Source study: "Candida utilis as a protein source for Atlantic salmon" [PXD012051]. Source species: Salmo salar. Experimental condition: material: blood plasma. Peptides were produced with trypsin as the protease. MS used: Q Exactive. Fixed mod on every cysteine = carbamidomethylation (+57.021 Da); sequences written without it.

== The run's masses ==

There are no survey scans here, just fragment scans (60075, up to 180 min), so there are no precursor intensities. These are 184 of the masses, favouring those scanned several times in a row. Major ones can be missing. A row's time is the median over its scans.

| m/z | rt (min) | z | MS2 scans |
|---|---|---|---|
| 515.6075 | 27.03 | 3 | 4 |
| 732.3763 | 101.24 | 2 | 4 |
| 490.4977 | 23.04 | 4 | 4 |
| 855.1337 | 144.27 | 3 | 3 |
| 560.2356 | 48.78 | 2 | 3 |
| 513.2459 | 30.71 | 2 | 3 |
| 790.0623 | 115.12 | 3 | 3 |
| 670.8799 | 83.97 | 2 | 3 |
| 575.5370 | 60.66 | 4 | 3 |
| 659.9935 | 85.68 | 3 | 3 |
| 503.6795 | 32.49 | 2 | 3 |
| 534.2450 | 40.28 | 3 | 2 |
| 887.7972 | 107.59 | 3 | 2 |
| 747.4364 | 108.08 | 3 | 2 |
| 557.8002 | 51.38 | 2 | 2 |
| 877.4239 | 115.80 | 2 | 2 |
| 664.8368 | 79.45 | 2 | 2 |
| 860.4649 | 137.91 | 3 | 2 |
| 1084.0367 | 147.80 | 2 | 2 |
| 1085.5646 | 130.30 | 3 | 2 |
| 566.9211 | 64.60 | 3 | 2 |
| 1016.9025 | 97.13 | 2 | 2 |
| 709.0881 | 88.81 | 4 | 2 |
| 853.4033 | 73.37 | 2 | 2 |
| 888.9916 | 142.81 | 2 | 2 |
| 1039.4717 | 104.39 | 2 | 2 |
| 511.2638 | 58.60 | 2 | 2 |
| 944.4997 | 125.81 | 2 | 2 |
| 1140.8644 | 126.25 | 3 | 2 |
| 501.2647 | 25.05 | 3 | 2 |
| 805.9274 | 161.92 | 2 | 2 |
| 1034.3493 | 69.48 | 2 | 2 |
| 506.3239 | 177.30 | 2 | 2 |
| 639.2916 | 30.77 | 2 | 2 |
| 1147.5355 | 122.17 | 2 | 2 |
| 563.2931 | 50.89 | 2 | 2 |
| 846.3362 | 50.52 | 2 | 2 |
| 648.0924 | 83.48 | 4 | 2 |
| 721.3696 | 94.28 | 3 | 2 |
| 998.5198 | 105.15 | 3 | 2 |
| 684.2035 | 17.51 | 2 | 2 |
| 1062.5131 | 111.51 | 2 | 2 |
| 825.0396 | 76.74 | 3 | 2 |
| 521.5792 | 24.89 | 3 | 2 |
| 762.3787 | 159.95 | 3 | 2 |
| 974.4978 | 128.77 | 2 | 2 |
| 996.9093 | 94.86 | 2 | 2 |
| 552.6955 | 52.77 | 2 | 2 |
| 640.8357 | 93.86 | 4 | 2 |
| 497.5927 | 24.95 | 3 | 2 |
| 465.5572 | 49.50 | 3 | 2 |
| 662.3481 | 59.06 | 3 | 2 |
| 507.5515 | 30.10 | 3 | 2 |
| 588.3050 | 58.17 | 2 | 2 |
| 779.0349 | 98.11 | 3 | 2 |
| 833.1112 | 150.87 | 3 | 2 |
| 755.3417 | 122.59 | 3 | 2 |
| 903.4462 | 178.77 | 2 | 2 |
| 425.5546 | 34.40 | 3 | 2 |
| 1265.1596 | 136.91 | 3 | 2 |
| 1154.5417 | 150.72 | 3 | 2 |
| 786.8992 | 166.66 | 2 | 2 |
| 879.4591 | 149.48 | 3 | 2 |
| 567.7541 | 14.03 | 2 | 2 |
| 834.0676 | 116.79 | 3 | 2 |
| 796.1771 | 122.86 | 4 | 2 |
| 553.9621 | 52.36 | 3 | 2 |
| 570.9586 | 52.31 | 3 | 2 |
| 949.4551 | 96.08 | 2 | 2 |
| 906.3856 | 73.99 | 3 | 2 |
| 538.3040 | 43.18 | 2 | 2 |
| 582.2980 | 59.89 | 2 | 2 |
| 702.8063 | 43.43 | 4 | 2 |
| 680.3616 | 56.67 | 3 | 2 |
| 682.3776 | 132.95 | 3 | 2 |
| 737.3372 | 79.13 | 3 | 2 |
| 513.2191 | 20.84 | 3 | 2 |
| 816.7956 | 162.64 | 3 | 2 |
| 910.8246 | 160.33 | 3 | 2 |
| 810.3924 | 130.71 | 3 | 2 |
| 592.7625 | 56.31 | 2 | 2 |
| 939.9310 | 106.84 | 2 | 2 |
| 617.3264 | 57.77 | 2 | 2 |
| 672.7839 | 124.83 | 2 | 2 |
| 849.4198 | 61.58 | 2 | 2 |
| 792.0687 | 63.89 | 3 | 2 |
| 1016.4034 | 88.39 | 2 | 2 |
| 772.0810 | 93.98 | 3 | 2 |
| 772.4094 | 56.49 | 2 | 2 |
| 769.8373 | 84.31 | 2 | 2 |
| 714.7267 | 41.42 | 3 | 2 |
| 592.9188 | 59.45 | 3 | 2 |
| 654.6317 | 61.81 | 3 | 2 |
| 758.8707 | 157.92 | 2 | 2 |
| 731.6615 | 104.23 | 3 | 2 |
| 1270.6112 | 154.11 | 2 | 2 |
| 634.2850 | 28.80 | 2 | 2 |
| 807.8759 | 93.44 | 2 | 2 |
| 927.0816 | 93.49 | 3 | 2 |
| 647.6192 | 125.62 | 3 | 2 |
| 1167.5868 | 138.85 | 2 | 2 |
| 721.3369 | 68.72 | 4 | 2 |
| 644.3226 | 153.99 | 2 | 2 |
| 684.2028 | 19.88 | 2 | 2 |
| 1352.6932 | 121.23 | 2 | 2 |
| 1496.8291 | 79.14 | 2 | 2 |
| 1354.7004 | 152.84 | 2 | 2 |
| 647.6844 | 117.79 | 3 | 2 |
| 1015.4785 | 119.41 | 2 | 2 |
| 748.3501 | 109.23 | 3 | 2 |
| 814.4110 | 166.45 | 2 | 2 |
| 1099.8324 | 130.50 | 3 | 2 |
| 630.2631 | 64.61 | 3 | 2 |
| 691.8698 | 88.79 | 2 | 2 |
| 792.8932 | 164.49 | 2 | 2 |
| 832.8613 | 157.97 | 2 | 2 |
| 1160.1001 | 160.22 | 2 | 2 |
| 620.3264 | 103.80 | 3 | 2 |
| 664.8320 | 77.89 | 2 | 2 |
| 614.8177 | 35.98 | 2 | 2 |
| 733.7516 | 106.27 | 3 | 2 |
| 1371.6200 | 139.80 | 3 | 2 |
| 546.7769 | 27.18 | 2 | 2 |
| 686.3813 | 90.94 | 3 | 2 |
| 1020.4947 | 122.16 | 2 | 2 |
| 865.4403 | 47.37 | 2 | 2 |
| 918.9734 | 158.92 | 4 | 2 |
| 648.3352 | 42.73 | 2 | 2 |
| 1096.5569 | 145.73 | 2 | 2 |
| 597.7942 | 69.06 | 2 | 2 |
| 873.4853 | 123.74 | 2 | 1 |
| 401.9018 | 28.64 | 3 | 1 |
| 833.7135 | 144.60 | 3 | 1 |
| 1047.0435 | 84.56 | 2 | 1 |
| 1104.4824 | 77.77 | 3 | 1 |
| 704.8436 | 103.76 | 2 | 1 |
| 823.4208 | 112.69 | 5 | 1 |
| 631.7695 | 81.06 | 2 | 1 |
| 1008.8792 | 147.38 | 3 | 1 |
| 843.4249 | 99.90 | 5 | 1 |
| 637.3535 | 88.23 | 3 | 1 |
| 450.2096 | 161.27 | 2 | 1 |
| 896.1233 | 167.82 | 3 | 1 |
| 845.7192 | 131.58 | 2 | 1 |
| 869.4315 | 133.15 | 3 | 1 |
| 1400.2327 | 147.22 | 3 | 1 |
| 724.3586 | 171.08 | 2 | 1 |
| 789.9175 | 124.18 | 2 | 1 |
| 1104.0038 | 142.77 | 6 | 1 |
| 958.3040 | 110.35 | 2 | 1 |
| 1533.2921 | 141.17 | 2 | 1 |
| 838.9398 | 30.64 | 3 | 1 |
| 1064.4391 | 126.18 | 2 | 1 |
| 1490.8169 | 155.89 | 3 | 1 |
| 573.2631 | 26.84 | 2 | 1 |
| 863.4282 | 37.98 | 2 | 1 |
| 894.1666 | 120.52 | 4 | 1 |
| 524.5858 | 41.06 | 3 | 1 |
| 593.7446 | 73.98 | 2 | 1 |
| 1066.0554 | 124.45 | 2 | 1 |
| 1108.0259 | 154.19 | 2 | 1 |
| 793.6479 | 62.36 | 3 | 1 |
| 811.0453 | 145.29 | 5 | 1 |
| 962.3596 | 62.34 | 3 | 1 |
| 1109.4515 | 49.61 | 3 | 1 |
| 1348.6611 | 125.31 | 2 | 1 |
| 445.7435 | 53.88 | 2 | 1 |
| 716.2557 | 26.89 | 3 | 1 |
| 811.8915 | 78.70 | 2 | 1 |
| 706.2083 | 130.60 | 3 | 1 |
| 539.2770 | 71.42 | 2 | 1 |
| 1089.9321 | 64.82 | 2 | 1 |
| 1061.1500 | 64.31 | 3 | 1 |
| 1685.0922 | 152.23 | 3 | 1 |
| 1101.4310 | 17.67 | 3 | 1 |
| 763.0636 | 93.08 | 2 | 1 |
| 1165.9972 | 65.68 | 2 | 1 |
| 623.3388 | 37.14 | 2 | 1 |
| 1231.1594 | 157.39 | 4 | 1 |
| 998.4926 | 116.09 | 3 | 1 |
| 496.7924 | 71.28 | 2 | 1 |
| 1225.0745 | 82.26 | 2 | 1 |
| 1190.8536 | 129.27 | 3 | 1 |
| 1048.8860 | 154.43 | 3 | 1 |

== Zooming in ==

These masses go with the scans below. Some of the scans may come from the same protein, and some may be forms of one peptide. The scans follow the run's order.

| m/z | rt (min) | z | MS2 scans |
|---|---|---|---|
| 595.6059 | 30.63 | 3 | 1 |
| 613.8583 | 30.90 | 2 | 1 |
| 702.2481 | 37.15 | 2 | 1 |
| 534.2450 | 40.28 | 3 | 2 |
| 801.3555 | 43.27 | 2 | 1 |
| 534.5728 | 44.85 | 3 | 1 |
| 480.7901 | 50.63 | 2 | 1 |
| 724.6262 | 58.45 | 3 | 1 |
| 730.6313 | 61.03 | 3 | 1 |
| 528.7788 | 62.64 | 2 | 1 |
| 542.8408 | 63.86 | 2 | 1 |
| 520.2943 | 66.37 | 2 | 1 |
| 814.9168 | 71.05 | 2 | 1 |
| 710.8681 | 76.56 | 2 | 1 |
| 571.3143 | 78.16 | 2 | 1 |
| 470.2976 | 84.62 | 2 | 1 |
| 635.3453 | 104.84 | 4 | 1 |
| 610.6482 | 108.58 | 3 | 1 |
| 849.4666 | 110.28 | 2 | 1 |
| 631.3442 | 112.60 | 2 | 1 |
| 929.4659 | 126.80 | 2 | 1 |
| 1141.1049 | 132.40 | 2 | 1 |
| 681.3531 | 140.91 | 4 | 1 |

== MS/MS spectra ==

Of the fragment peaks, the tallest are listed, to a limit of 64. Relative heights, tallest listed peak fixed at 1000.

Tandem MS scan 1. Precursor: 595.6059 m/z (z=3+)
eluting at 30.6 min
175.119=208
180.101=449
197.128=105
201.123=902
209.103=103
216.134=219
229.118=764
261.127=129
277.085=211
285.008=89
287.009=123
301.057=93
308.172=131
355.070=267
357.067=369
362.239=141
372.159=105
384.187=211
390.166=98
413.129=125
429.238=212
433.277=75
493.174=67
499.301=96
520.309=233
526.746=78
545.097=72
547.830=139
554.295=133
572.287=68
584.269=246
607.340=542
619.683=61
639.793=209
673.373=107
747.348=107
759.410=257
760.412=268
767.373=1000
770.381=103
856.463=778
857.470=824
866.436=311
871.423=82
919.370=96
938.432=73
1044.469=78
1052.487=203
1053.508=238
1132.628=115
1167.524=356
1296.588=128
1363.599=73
Sequences that fit:
  VELM(ox)EN(deam)GEVCSSASKK - 0.99
Matched peaks:
| m/z | ion |
|---|---|
| 201.123 | a2 |
| 216.134 | int SK |
| 229.118 | b2 |
| 261.127 | int LM(ox) |
| 277.085 | int M(ox)E |
| 362.239 | y3 |
| 372.159 | int ELM(ox)-H2O |
| 384.187 | y7 2+ |
| 390.166 | int ELM(ox) |
| 433.277 | y4 |
| 520.309 | y5 |
| 526.746 | y10 2+ |
| 584.269 | y11 2+ |
| 607.340 | y6 |
| 639.793 | y12-H2O 2+ |
| 767.373 | y7 |
| 866.436 | y8 |
| 919.370 | b8 |
| 1052.487 | y10 |
| 1167.524 | y11 |
| 1296.588 | y12 |

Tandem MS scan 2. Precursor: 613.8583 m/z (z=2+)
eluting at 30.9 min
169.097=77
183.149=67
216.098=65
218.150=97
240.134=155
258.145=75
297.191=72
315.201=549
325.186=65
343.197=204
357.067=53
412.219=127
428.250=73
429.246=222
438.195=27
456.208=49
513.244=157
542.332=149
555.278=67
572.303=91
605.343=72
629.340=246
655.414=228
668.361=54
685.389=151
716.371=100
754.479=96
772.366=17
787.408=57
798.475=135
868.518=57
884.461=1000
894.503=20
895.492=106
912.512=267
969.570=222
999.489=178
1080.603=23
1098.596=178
Sequences that fit:
  KETNVLLNPAK - 0.99
Matched peaks:
| m/z | ion |
|---|---|
| 169.097 | int PA |
| 216.098 | int TN |
| 218.150 | y2 |
| 240.134 | b2-H2O |
| 258.145 | b2 |
| 297.191 | y3-H2O |
| 315.201 | y3 |
| 325.186 | int LNP |
| 343.197 | b6 2+ |
| 412.219 | y4-NH3 |
| 428.250 | int TNVL |
| 429.246 | y4 |
| 456.208 | b4-NH3 |
| 542.332 | y5 |
| 555.278 | b5-NH3 |
| 572.303 | b5 |
| 605.343 | p-NH3 2+ |
| 655.414 | y6 |
| 668.361 | b6-NH3 |
| 685.389 | b6 |
| 754.479 | y7 |
| 798.475 | b7 |
| 868.518 | y8 |
| 894.503 | b8-H2O |
| 895.492 | b8-NH3 |
| 912.512 | b8 |
| 969.570 | y9 |
| 1080.603 | b10 |

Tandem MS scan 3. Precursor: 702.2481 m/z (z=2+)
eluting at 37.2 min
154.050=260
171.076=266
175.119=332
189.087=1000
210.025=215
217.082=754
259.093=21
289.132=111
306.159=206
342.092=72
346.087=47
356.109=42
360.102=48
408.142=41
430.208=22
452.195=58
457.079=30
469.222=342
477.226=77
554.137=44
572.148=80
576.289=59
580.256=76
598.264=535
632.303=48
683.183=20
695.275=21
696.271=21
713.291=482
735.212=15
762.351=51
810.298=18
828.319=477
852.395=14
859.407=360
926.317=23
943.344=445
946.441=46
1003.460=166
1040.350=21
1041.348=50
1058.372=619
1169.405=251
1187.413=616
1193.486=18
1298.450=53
Sequences that fit:
  SEEDDDDEYMR - 0.99
Matched peaks:
| m/z | ion |
|---|---|
| 175.119 | y1 |
| 189.087 | a2 |
| 217.082 | b2 |
| 259.093 | int EE |
| 289.132 | y2-NH3 |
| 306.159 | y2 |
| 342.092 | int EDD-H2O |
| 346.087 | int DDD |
| 360.102 | int EDD |
| 408.142 | int DEY |
| 452.195 | y3-NH3 |
| 469.222 | y3 |
| 580.256 | y4-H2O |
| 598.264 | y4 |
| 695.275 | y5-H2O |
| 696.271 | y5-NH3 |
| 713.291 | y5 |
| 828.319 | y6 |
| 926.317 | y7-NH3 |
| 943.344 | y7 |
| 1041.348 | y8-NH3 |
| 1058.372 | y8 |
| 1169.405 | y9-H2O |
| 1187.413 | y9 |
| 1298.450 | y10-H2O |

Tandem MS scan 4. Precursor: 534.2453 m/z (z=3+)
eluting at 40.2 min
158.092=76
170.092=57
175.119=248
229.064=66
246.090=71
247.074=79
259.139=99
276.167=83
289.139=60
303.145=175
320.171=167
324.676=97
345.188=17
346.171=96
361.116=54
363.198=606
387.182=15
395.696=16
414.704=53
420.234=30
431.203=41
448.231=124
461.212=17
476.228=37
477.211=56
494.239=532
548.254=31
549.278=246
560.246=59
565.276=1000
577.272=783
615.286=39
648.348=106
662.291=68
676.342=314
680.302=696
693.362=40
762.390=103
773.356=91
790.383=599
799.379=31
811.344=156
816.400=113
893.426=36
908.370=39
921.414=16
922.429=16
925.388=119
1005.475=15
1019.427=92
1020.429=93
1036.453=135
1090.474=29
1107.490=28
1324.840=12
Sequences that fit:
  YRQEVNMDAMSTR - 0.99
Matched peaks:
| m/z | ion |
|---|---|
| 158.092 | y1-NH3 |
| 175.119 | y1 |
| 246.090 | int NM |
| 247.074 | int MD |
| 259.139 | y2-NH3 |
| 276.167 | y2 |
| 289.139 | b4 2+ |
| 303.145 | b2-NH3 |
| 320.171 | b2 |
| 345.188 | y3-H2O |
| 346.171 | y3-NH3 |
| 361.116 | int NMD |
| 363.198 | y3 |
| 387.182 | b6-NH3 2+ |
| 395.696 | b6 2+ |
| 420.234 | a3 |
| 431.203 | b3-NH3 |
| 448.231 | b3 |
| 461.212 | b7 2+ |
| 476.228 | y4-H2O |
| 477.211 | y4-NH3 |
| 494.239 | y4 |
| 548.254 | y5-NH3 |
| 549.278 | a4 |
| 560.246 | b4-NH3 |
| 565.276 | y5 |
| 577.272 | b4 |
| 648.348 | a5 |
| 662.291 | y6-H2O |
| 676.342 | b5 |
| 680.302 | y6 |
| 762.390 | a6 |
| 773.356 | b6-NH3 |
| 790.383 | b6 |
| 811.344 | y7 |
| 925.388 | y8 |
| 1019.427 | b8-NH3 |
| 1020.429 | b8-NH3 isotope |
| 1036.453 | b8 |
| 1107.490 | b9 |

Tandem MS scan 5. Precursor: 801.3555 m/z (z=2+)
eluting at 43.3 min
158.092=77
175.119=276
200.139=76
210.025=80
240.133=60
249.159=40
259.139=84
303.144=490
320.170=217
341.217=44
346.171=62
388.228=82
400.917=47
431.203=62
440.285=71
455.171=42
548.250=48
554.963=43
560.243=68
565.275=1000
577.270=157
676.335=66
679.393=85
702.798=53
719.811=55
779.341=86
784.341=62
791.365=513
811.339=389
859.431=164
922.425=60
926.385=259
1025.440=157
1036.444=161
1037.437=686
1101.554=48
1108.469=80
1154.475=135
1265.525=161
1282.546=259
Compared with scan 4, this peptide measures about 0.98 Da heavier. Shared peaks include that scan's b2, b4, b5, y1, y5 and y7. Moved by the same mass: scan 4's b6 to 791.365, b8 to 1037.437, b9 to 1108.469, y8 to 926.385.
Sequences that fit:
  YRQEVN(deam)MDAMSTR - 0.99
Matched peaks:
| m/z | ion |
|---|---|
| 158.092 | y1-NH3 |
| 175.119 | y1 |
| 259.139 | y2-NH3 |
| 303.144 | b2-NH3 |
| 320.170 | b2 |
| 346.171 | y3-NH3 |
| 431.203 | b3-NH3 |
| 455.171 | y8-NH3 2+ |
| 548.250 | y5-NH3 |
| 560.243 | b4-NH3 |
| 565.275 | y5 |
| 577.270 | b4 |
| 676.335 | b5 |
| 719.811 | y12 2+ |
| 791.365 | b6 |
| 811.339 | y7 |
| 926.385 | y8 |
| 1025.440 | y9 |
| 1037.437 | b8 |
| 1108.469 | b9 |
| 1154.475 | y10 |
| 1265.525 | y11-NH3 |
| 1282.546 | y11 |

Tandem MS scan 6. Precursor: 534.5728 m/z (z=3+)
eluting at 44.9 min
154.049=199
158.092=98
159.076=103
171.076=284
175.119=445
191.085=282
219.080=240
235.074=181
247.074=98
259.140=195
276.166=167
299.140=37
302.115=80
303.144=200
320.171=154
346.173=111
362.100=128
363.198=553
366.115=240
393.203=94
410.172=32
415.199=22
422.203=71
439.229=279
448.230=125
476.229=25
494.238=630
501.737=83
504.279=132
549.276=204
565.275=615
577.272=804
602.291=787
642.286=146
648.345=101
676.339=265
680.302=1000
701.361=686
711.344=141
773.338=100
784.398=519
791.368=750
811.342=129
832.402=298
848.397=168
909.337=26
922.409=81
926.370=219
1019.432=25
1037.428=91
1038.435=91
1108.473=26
The same neutral mass as scan 5, in a different charge state, but 2 min later. Recurring here: that scan's b5, b6, b8, b9, y1, y5, y7 and y8.
Sequences that fit:
  YRQEVN(deam)MDAMSTR - 0.99
Matched peaks:
| m/z | ion |
|---|---|
| 158.092 | y1-NH3 |
| 175.119 | y1 |
| 191.085 | int MS-CO |
| 219.080 | int MS |
| 247.074 | int N(deam)M |
| 259.140 | y2-NH3 |
| 276.166 | y2 |
| 303.144 | b2-NH3 |
| 320.171 | b2 |
| 346.173 | y3-NH3 |
| 362.100 | int N(deam)MD |
| 363.198 | y3 |
| 448.230 | b3 |
| 476.229 | y4-H2O |
| 494.238 | y4 |
| 549.276 | a4 |
| 565.275 | y5 |
| 577.272 | b4 |
| 648.345 | a5 |
| 676.339 | b5 |
| 680.302 | y6 |
| 791.368 | b6 |
| 811.342 | y7 |
| 909.337 | y8-NH3 |
| 922.409 | b7 |
| 926.370 | y8 |
| 1019.432 | b8-H2O |
| 1037.428 | b8 |
| 1038.435 | b8 isotope |
| 1108.473 | b9 |

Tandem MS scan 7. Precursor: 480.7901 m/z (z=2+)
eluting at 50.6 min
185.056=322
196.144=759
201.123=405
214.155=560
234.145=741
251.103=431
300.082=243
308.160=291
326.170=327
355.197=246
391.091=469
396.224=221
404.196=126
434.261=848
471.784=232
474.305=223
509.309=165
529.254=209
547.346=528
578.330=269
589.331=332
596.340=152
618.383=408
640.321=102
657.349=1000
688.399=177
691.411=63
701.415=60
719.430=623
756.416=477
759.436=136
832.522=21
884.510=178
Sequences that fit:
  QITAISLSK - 0.99
Matched peaks:
| m/z | ion |
|---|---|
| 201.123 | int IS |
| 214.155 | a2 |
| 234.145 | y2 |
| 326.170 | b3-NH3 |
| 396.224 | b4-H2O |
| 434.261 | y4 |
| 471.784 | p-H2O 2+ |
| 509.309 | b5-H2O |
| 547.346 | y5 |
| 596.340 | b6-H2O |
| 618.383 | y6 |
| 701.415 | y7-H2O |
| 719.430 | y7 |

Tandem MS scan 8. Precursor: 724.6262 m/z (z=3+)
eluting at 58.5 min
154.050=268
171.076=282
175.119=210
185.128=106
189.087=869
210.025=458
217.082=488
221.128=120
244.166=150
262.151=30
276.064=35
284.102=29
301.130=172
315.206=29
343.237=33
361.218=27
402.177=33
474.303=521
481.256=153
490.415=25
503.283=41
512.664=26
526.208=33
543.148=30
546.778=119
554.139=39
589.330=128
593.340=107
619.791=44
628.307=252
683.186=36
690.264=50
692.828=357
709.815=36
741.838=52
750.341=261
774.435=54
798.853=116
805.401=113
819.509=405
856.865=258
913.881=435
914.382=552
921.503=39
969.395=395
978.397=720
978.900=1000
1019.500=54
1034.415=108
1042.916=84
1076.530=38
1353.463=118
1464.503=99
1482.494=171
Sequences that fit:
  SEEDDD(-h2o)DEYMRSEDIVSR - 0.80
Matched peaks:
| m/z | ion |
|---|---|
| 175.119 | y1 |
| 189.087 | a2 |
| 217.082 | b2 |
| 262.151 | y2 |
| 361.218 | y3 |
| 474.303 | y4 |
| 481.256 | y8 2+ |
| 546.778 | y9 2+ |
| 589.330 | y5 |
| 619.791 | y10-NH3 2+ |
| 628.307 | y10 2+ |
| 692.828 | y11 2+ |
| 741.838 | y12-NH3 2+ |
| 750.341 | y12 2+ |
| 798.853 | y13 2+ |
| 805.401 | y7 |
| 913.881 | y15 2+ |
| 914.382 | y15 2+ isotope |
| 969.395 | y16-H2O 2+ |
| 978.397 | y16 2+ |
| 978.900 | y16 2+ isotope |
| 1034.415 | y17-NH3 2+ |
| 1042.916 | y17 2+ |

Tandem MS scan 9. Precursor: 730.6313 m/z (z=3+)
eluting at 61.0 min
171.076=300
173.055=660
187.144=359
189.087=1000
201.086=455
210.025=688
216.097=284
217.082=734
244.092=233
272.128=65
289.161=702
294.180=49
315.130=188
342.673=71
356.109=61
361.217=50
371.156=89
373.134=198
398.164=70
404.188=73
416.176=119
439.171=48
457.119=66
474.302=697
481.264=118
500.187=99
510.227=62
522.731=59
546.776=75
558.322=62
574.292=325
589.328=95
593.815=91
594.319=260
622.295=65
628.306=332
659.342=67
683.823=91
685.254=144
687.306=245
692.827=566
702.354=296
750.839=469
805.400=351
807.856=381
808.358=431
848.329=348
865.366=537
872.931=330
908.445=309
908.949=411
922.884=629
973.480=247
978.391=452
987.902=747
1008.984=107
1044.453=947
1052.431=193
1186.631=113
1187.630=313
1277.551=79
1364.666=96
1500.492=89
Sequences that fit:
  SEEDDDDEYMRSEDIVSR - 0.99
Matched peaks:
| m/z | ion |
|---|---|
| 189.087 | a2 |
| 217.082 | b2 |
| 361.217 | y3 |
| 474.302 | y4 |
| 546.776 | y9 2+ |
| 589.328 | y5 |
| 628.306 | y10 2+ |
| 683.823 | y11-H2O 2+ |
| 692.827 | y11 2+ |
| 805.400 | y7 |
| 807.856 | y13 2+ |
| 808.358 | y13 2+ isotope |
| 865.366 | y14 2+ |
| 922.884 | y15 2+ |
| 978.391 | y16-H2O 2+ |

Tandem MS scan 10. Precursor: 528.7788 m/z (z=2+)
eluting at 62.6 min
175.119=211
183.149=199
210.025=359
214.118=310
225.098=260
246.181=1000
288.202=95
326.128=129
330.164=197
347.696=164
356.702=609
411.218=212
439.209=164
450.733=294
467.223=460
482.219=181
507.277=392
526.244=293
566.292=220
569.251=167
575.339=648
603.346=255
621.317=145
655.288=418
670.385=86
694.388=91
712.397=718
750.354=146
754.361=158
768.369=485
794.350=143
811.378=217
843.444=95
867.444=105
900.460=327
Sequences that fit:
  (carb)-LGMHSIEVK - 0.90
Matched peaks:
| m/z | ion |
|---|---|
| 214.118 | b2 |
| 225.098 | int HS |
| 246.181 | y2 |
| 326.128 | int GMH |
| 330.164 | int SIE |
| 347.696 | y6-H2O 2+ |
| 356.702 | y6 2+ |
| 450.733 | y8 2+ |
| 467.223 | int HSIE |
| 482.219 | b4 |
| 569.251 | b5 |
| 575.339 | y5 |
| 694.388 | y6-H2O |
| 712.397 | y6 |
| 811.378 | b7 |
| 843.444 | y7 |
| 900.460 | y8 |

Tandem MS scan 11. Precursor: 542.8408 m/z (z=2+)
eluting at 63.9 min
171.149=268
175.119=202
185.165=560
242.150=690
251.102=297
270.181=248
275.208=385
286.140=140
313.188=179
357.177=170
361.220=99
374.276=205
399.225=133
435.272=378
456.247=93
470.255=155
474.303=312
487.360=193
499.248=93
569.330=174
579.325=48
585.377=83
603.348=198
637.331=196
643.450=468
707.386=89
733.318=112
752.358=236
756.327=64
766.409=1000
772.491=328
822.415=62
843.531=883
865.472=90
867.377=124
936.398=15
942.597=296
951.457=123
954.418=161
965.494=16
Sequences that fit:
  (carb)-VVAEGVLVKK - 0.85
Matched peaks:
| m/z | ion |
|---|---|
| 242.150 | b2 |
| 270.181 | int GVL |
| 275.208 | y2 |
| 286.140 | int EGV |
| 313.188 | b3 |
| 357.177 | int VAEG |
| 374.276 | y3 |
| 399.225 | int EGVL |
| 487.360 | y4 |
| 499.248 | b5 |
| 643.450 | y6 |
| 772.491 | y7 |
| 843.531 | y8 |
| 942.597 | y9 |

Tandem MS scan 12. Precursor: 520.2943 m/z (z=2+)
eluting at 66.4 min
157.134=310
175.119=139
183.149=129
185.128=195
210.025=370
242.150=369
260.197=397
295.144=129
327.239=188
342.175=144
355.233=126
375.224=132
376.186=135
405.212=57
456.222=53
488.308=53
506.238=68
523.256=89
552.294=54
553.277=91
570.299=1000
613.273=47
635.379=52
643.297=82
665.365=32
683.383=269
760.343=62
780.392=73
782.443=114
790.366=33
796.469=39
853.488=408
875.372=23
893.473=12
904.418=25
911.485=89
Sequences that fit:
  KEFFIDLK - 0.99
Matched peaks:
| m/z | ion |
|---|---|
| 260.197 | y2 |
| 375.224 | y3 |
| 405.212 | b3 |
| 488.308 | y4 |
| 635.379 | y5 |
| 665.365 | b5 |
| 780.392 | b6 |
| 782.443 | y6 |
| 893.473 | b7 |
| 911.485 | y7 |

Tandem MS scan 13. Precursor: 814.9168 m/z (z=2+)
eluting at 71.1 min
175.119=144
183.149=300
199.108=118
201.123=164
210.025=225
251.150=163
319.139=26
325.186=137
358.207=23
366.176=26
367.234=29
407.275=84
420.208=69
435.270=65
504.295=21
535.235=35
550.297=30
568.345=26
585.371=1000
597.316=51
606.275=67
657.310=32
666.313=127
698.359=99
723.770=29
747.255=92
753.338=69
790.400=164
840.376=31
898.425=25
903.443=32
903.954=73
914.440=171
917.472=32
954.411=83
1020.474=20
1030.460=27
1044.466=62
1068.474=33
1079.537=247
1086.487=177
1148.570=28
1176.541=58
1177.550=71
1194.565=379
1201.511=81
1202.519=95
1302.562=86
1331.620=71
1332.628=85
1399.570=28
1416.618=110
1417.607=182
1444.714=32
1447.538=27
Sequences that fit:
  AILHN(deam)YSEDPITVR - 0.90
Matched peaks:
| m/z | ion |
|---|---|
| 175.119 | y1 |
| 201.123 | int TV |
| 251.150 | int LH |
| 358.207 | y3-NH3 |
| 366.176 | int LHN(deam) |
| 407.275 | a4 |
| 435.270 | b4 |
| 550.297 | b5 |
| 568.345 | y5-NH3 |
| 585.371 | y5 |
| 657.310 | y11-H2O 2+ |
| 666.313 | y11 2+ |
| 1044.466 | b9 |
| 1079.537 | y9 |
| 1176.541 | y10-H2O |
| 1177.550 | y10-H2O isotope |
| 1194.565 | y10 |
| 1331.620 | y11 |
| 1332.628 | y11 isotope |
| 1444.714 | y12 |

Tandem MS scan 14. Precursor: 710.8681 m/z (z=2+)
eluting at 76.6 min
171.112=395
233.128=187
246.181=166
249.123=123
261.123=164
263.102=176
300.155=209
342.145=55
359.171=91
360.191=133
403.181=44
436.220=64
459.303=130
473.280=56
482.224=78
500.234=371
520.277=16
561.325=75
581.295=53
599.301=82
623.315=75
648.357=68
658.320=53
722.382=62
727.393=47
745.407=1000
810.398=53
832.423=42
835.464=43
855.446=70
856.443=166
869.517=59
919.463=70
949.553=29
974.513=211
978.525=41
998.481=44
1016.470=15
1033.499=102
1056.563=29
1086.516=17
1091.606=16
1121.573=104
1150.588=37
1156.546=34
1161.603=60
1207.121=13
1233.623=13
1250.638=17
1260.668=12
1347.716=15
Sequences that fit:
  ASVKNSGSNDGVKR as its M+2 isotope - 0.90
Matched peaks:
| m/z | ion |
|---|---|
| 459.303 | y4 |
| 500.234 | b11-H2O 2+ |
| 581.295 | y11 2+ |
| 832.423 | y8 |
| 919.463 | y9 |
| 1016.470 | y10-NH3 |
| 1033.499 | y10 |
| 1161.603 | y11 |
| 1260.668 | y12 |
| 1347.716 | y13 |

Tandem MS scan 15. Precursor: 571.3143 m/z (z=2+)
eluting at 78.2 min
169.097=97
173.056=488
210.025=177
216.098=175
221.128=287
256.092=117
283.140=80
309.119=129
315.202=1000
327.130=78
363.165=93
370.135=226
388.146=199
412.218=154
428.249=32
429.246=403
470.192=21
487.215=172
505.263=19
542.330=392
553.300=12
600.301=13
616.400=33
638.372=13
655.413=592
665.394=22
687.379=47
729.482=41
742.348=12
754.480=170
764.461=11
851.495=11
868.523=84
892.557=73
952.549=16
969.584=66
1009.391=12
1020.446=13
Against scan 2, this peptide measures about 85.09 Da lighter. The peaks in common include that scan's y3, y4, y5, y6, y7 and y8. Shifted by that mass: that scan's b2 to 173.056 (b1 here), b5 to 487.215 (b4 here), b6 to 600.301 (b5 here).
Sequences that fit:
  (carb)-ETNVLLNPAK - 0.90
Matched peaks:
| m/z | ion |
|---|---|
| 169.097 | int PA |
| 173.056 | b1 |
| 216.098 | int TN |
| 256.092 | b2-H2O |
| 283.140 | int NPA |
| 315.202 | y3 |
| 370.135 | b3-H2O |
| 388.146 | b3 |
| 412.218 | y4-NH3 |
| 428.249 | int TNVL |
| 429.246 | y4 |
| 470.192 | b4-NH3 |
| 487.215 | b4 |
| 542.330 | y5 |
| 600.301 | b5 |
| 655.413 | y6 |
| 754.480 | y7 |
| 851.495 | y8-NH3 |
| 868.523 | y8 |
| 952.549 | y9-NH3 |

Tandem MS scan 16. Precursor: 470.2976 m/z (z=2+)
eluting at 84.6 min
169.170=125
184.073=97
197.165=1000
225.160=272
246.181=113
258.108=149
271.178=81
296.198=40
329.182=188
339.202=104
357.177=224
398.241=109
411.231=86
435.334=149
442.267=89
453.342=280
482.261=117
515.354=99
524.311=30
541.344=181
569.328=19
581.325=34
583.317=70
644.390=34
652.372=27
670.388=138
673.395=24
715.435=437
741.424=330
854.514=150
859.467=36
Sequences that fit:
  (+26)-VVAEGVLVK - 0.85
Matched peaks:
| m/z | ion |
|---|---|
| 197.165 | a2 |
| 225.160 | b2 |
| 246.181 | y2 |
| 258.108 | int AEG |
| 296.198 | b3 |
| 357.177 | int VAEG |
| 482.261 | b5 |
| 515.354 | y5 |
| 581.325 | b6 |
| 715.435 | y7 |

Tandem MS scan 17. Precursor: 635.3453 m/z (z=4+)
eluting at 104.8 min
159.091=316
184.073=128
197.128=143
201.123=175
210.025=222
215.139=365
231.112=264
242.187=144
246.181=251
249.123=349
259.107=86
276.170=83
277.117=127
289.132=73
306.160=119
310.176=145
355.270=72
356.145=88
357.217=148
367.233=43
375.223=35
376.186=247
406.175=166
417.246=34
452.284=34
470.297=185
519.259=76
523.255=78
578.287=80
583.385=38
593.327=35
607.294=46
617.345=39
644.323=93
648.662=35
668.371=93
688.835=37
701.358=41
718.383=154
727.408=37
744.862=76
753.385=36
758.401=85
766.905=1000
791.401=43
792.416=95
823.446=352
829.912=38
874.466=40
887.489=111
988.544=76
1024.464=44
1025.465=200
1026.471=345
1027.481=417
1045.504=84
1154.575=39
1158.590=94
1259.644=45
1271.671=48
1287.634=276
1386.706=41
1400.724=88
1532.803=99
Sequences that fit:
  EFFIDLKLPYSAVRNEQLEVK - 0.90
Matched peaks:
| m/z | ion |
|---|---|
| 246.181 | y2 |
| 249.123 | a2 |
| 259.107 | b2-H2O |
| 277.117 | b2 |
| 355.270 | int LKL |
| 375.223 | y3 |
| 376.186 | int FID |
| 406.175 | b3-H2O |
| 470.297 | y4-H2O |
| 519.259 | b4-H2O |
| 523.255 | int FFID |
| 593.327 | y10 2+ |
| 718.383 | y12 2+ |
| 766.905 | y13 2+ |
| 823.446 | y14 2+ |
| 887.489 | y15 2+ |
| 988.544 | b8-H2O |
| 1532.803 | y13 |

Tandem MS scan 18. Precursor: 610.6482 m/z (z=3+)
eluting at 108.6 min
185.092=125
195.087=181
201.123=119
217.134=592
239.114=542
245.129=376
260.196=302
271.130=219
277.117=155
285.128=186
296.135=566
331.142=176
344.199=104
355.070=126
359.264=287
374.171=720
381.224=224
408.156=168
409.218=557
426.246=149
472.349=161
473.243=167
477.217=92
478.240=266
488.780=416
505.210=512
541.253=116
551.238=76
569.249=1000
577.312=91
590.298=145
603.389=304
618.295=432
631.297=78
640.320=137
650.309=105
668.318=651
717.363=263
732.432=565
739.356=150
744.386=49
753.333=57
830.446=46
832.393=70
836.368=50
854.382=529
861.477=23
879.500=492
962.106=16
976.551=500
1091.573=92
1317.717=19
Sequences that fit:
  THGICVADPFEMIVLK - 0.99
Matched peaks:
| m/z | ion |
|---|---|
| 195.087 | int HG |
| 217.134 | int PF-CO |
| 239.114 | b2 |
| 245.129 | int PF |
| 260.196 | y2 |
| 277.117 | int FE |
| 285.128 | b5 2+ |
| 296.135 | b3 |
| 331.142 | int GIC |
| 344.199 | int MIV |
| 359.264 | y3 |
| 374.171 | int PFE |
| 381.224 | a4 |
| 408.156 | int FEM |
| 409.218 | b4 |
| 472.349 | y4 |
| 473.243 | int EMIV |
| 488.780 | y8 2+ |
| 505.210 | int PFEM |
| 541.253 | a5 |
| 551.238 | b5-H2O |
| 569.249 | b5 |
| 603.389 | y5 |
| 618.295 | int PFEMI |
| 640.320 | a6 |
| 650.309 | b6-H2O |
| 668.318 | b6 |
| 717.363 | int PFEMIV |
| 732.432 | y6 |
| 739.356 | b7 |
| 836.368 | b8-H2O |
| 854.382 | b8 |
| 879.500 | y7 |
| 976.551 | y8 |
| 1091.573 | y9 |

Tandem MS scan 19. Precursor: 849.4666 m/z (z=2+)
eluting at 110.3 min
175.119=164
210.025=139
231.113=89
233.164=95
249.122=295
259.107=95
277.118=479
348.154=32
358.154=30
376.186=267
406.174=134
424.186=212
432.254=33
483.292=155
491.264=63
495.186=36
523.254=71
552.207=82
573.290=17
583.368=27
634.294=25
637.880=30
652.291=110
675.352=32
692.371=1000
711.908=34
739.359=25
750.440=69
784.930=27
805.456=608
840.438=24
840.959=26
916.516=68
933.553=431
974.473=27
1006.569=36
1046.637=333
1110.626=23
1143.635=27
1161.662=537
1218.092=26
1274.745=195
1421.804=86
Sequences that fit:
  EFFIDLKLPYSAVR - 0.99
Matched peaks:
| m/z | ion |
|---|---|
| 175.119 | y1 |
| 249.122 | a2 |
| 259.107 | b2-H2O |
| 277.118 | b2 |
| 348.154 | int PYS |
| 376.186 | int FID |
| 406.174 | b3-H2O |
| 424.186 | b3 |
| 432.254 | y4 |
| 523.254 | int FFID |
| 634.294 | b5-H2O |
| 637.880 | y11 2+ |
| 652.291 | b5 |
| 675.352 | y6-NH3 |
| 692.371 | y6 |
| 805.456 | y7 |
| 840.959 | p-NH3 2+ |
| 916.516 | y8-NH3 |
| 933.553 | y8 |
| 1006.569 | b8 |
| 1046.637 | y9 |
| 1143.635 | y10-H2O |
| 1161.662 | y10 |
| 1274.745 | y11 |
| 1421.804 | y12 |

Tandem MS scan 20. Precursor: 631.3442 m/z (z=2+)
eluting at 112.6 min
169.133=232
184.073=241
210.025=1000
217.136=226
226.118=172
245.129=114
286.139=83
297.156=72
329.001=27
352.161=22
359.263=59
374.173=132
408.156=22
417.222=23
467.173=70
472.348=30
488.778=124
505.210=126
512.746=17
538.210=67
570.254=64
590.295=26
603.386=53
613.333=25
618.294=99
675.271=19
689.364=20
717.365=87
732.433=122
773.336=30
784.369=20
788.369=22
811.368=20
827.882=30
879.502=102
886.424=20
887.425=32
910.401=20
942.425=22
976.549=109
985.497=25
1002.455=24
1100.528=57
Compared with scan 18, the neutral mass is about 568.25 Da lighter. Shared peaks include that scan's y3, y4, y5, y6, y7, y8 and y8 2+. Moved by the same mass: scan 18's b8 to 286.139 (b3 here).
Sequences that fit:
  VADPFEMIVLK - 0.99
Matched peaks:
| m/z | ion |
|---|---|
| 286.139 | b3 |
| 359.263 | y3 |
| 472.348 | y4 |
| 488.778 | y8 2+ |
| 603.386 | y5 |
| 732.433 | y6 |
| 879.502 | y7 |
| 976.549 | y8 |

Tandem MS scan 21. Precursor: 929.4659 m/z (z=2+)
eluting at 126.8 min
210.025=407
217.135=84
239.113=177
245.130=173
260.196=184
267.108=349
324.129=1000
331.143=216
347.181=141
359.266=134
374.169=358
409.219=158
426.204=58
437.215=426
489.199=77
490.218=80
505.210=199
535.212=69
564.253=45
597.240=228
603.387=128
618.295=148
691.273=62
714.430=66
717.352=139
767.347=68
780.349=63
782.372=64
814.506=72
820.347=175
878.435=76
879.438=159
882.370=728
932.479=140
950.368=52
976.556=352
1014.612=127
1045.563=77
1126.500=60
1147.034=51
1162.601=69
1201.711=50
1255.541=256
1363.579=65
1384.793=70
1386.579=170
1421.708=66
Against scan 18, this peptide measures about 27.99 Da heavier. Recurring here: that scan's y2, y3, y5 and y8. Shifted by that mass: scan 18's b2 to 267.108, b3 to 324.129, b4 to 437.215, b5 to 597.240, b7 to 767.347.
Sequences that fit:
  (fo)-THGICVADPFEMIVLK - 0.85
Matched peaks:
| m/z | ion |
|---|---|
| 217.135 | int PF-CO |
| 239.113 | a2 |
| 245.130 | int PF |
| 260.196 | y2 |
| 267.108 | b2 |
| 324.129 | b3 |
| 331.143 | int GIC |
| 359.266 | y3 |
| 374.169 | int PFE |
| 409.219 | a4 |
| 437.215 | b4 |
| 489.199 | int DPFE |
| 490.218 | b9 2+ |
| 505.210 | int PFEM |
| 597.240 | b5 |
| 603.387 | y5 |
| 618.295 | int PFEMI |
| 714.430 | y6-H2O |
| 767.347 | b7 |
| 882.370 | b8 |
| 976.556 | y8 |
| 1126.500 | b10 |
| 1162.601 | y10 |
| 1255.541 | b11 |
| 1386.579 | b12 |
| 1421.708 | y12 |

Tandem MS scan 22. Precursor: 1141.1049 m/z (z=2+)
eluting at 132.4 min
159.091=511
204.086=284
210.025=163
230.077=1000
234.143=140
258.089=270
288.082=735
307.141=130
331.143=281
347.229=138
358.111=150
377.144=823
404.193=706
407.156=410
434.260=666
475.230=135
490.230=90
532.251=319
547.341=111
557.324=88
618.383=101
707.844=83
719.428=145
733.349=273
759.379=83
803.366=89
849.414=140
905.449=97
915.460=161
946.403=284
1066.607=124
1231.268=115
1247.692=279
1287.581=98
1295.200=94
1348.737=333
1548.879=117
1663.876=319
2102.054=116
Against scan 7, this peptide measures about 1320.63 Da heavier. The peaks in common include scan 7's y2, y4, y5, y6 and y7.
Sequences that fit:
  N(deam)NFLKDSITTWQITAISLSK - 0.55
  NN(deam)FLKDSITTWQITAISLSK - 0.45
Same sequence; the site is what is uncertain.
Matched peaks (best match):
| m/z | ion |
|---|---|
| 159.091 | imm. W |
| 230.077 | b2 |
| 234.143 | y2 |
| 347.229 | y3 |
| 377.144 | b3 |
| 434.260 | y4 |
| 490.230 | b4 |
| 547.341 | y5 |
| 618.383 | y6 |
| 719.428 | y7 |
| 733.349 | b6 |
| 803.366 | b7-NH3 |
| 915.460 | b8-H2O |
| 1247.692 | y11 |
| 1348.737 | y12 |
| 1548.879 | y14 |
| 1663.876 | y15 |

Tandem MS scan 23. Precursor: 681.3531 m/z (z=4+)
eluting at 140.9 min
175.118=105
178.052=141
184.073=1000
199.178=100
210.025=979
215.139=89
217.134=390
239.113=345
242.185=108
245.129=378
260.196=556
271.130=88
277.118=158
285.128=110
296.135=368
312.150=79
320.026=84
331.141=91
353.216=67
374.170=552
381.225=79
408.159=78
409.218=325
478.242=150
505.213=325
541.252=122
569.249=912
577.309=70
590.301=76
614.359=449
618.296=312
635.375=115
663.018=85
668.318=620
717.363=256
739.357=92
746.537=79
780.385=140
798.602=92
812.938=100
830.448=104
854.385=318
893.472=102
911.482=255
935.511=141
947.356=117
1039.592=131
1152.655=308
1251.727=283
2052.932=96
Against scan 18, this peptide measures about 892.46 Da heavier. The peaks in common include that scan's b3, b4, b5, b5 2+, b6, b7, b8 and y2. Shifted by that mass: that scan's y3 to 1251.727 (y10 here).
Sequences that fit:
  THGICVADPFEMIVLKEFFIDLK - 0.99
Matched peaks:
| m/z | ion |
|---|---|
| 239.113 | b2 |
| 242.185 | y2-H2O |
| 260.196 | y2 |
| 285.128 | b5 2+ |
| 296.135 | b3 |
| 331.141 | int GIC |
| 374.170 | int PFE |
| 381.225 | a4 |
| 408.159 | int FEM |
| 409.218 | b4 |
| 505.213 | int PFEM |
| 541.252 | a5 |
| 569.249 | b5 |
| 618.296 | int PFEMI |
| 635.375 | y5 |
| 668.318 | b6 |
| 717.363 | int PFEMIV |
| 739.357 | b7 |
| 854.385 | b8 |
| 893.472 | y7-H2O |
| 911.482 | y7 |
| 1039.592 | y8 |
| 1152.655 | y9 |
| 1251.727 | y10 |

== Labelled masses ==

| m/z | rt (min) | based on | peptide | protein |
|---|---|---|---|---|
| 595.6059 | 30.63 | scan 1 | VELM(ox)EN(deam)GEVCSSASKK | Complement C3 (A0A1S3QRL5) |
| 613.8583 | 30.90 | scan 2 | KETNVLLNPAK | Complement C3 (A0A1S3QRL5) |
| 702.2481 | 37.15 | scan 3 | SEEDDDDEYMR | Complement C3 (A0A1S3QRL5) |
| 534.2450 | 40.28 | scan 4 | YRQEVNMDAMSTR | Complement C3 (A0A1S3QRL5) |
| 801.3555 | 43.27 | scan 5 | YRQEVN(deam)MDAMSTR | Complement C3 (A0A1S3QRL5) |
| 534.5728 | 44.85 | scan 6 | YRQEVN(deam)MDAMSTR | Complement C3 (A0A1S3QRL5) |
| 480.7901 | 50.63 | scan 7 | QITAISLSK | Complement C3 (A0A1S3QRL5) |
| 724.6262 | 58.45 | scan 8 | SEEDDD(-h2o)DEYMRSEDIVSR (uncertain) | Complement C3 (A0A1S3QRL5), if the peptide is right |
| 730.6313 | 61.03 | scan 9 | SEEDDDDEYMRSEDIVSR | Complement C3 (A0A1S3QRL5) |
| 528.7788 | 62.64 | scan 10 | (carb)-LGMHSIEVK | Complement C3 (A0A1S3QRL5) |
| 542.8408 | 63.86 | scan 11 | (carb)-VVAEGVLVKK | Complement C3 (A0A1S3QRL5) |
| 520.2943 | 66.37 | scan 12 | KEFFIDLK | Complement C3 (A0A1S3QRL5) |
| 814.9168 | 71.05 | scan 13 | AILHN(deam)YSEDPITVR | Complement C3 (A0A1S3QRL5) |
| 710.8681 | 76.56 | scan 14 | ASVKNSGSNDGVKR as its M+2 isotope | Complement C3 (A0A1S3QRL5) |
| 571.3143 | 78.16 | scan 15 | (carb)-ETNVLLNPAK | Complement C3 (A0A1S3QRL5) |
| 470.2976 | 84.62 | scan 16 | (+26)-VVAEGVLVK | Complement C3 (A0A1S3QRL5) |
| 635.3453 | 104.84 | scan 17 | EFFIDLKLPYSAVRNEQLEVK | Complement C3 (A0A1S3QRL5) |
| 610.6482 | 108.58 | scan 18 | THGICVADPFEMIVLK | Complement C3 (A0A1S3QRL5) |
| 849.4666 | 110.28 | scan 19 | EFFIDLKLPYSAVR | Complement C3 (A0A1S3QRL5) |
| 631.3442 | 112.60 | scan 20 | VADPFEMIVLK | Complement C3 (A0A1S3QRL5) |
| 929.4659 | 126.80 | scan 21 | (fo)-THGICVADPFEMIVLK | Complement C3 (A0A1S3QRL5) |
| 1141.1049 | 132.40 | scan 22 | N(deam)NFLKDSITTWQITAISLSK (site uncertain) | Complement C3 (A0A1S3QRL5) |
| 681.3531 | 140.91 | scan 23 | THGICVADPFEMIVLKEFFIDLK | Complement C3 (A0A1S3QRL5) |

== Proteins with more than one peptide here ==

- Scans 1, 2, 3, 4, 5, 6, 7, 9, 10, 11, 12, 13, 14, 15, 16, 17, 18, 19, 20, 21, 22 and 23: 19 peptides of Complement C3 (LOC106595495, A0A1S3QRL5). These scans cover residues 748-765, 797-883, 886-898, 909-931 and 935-954 of its 1664 residues. Scan 8 may belong here too.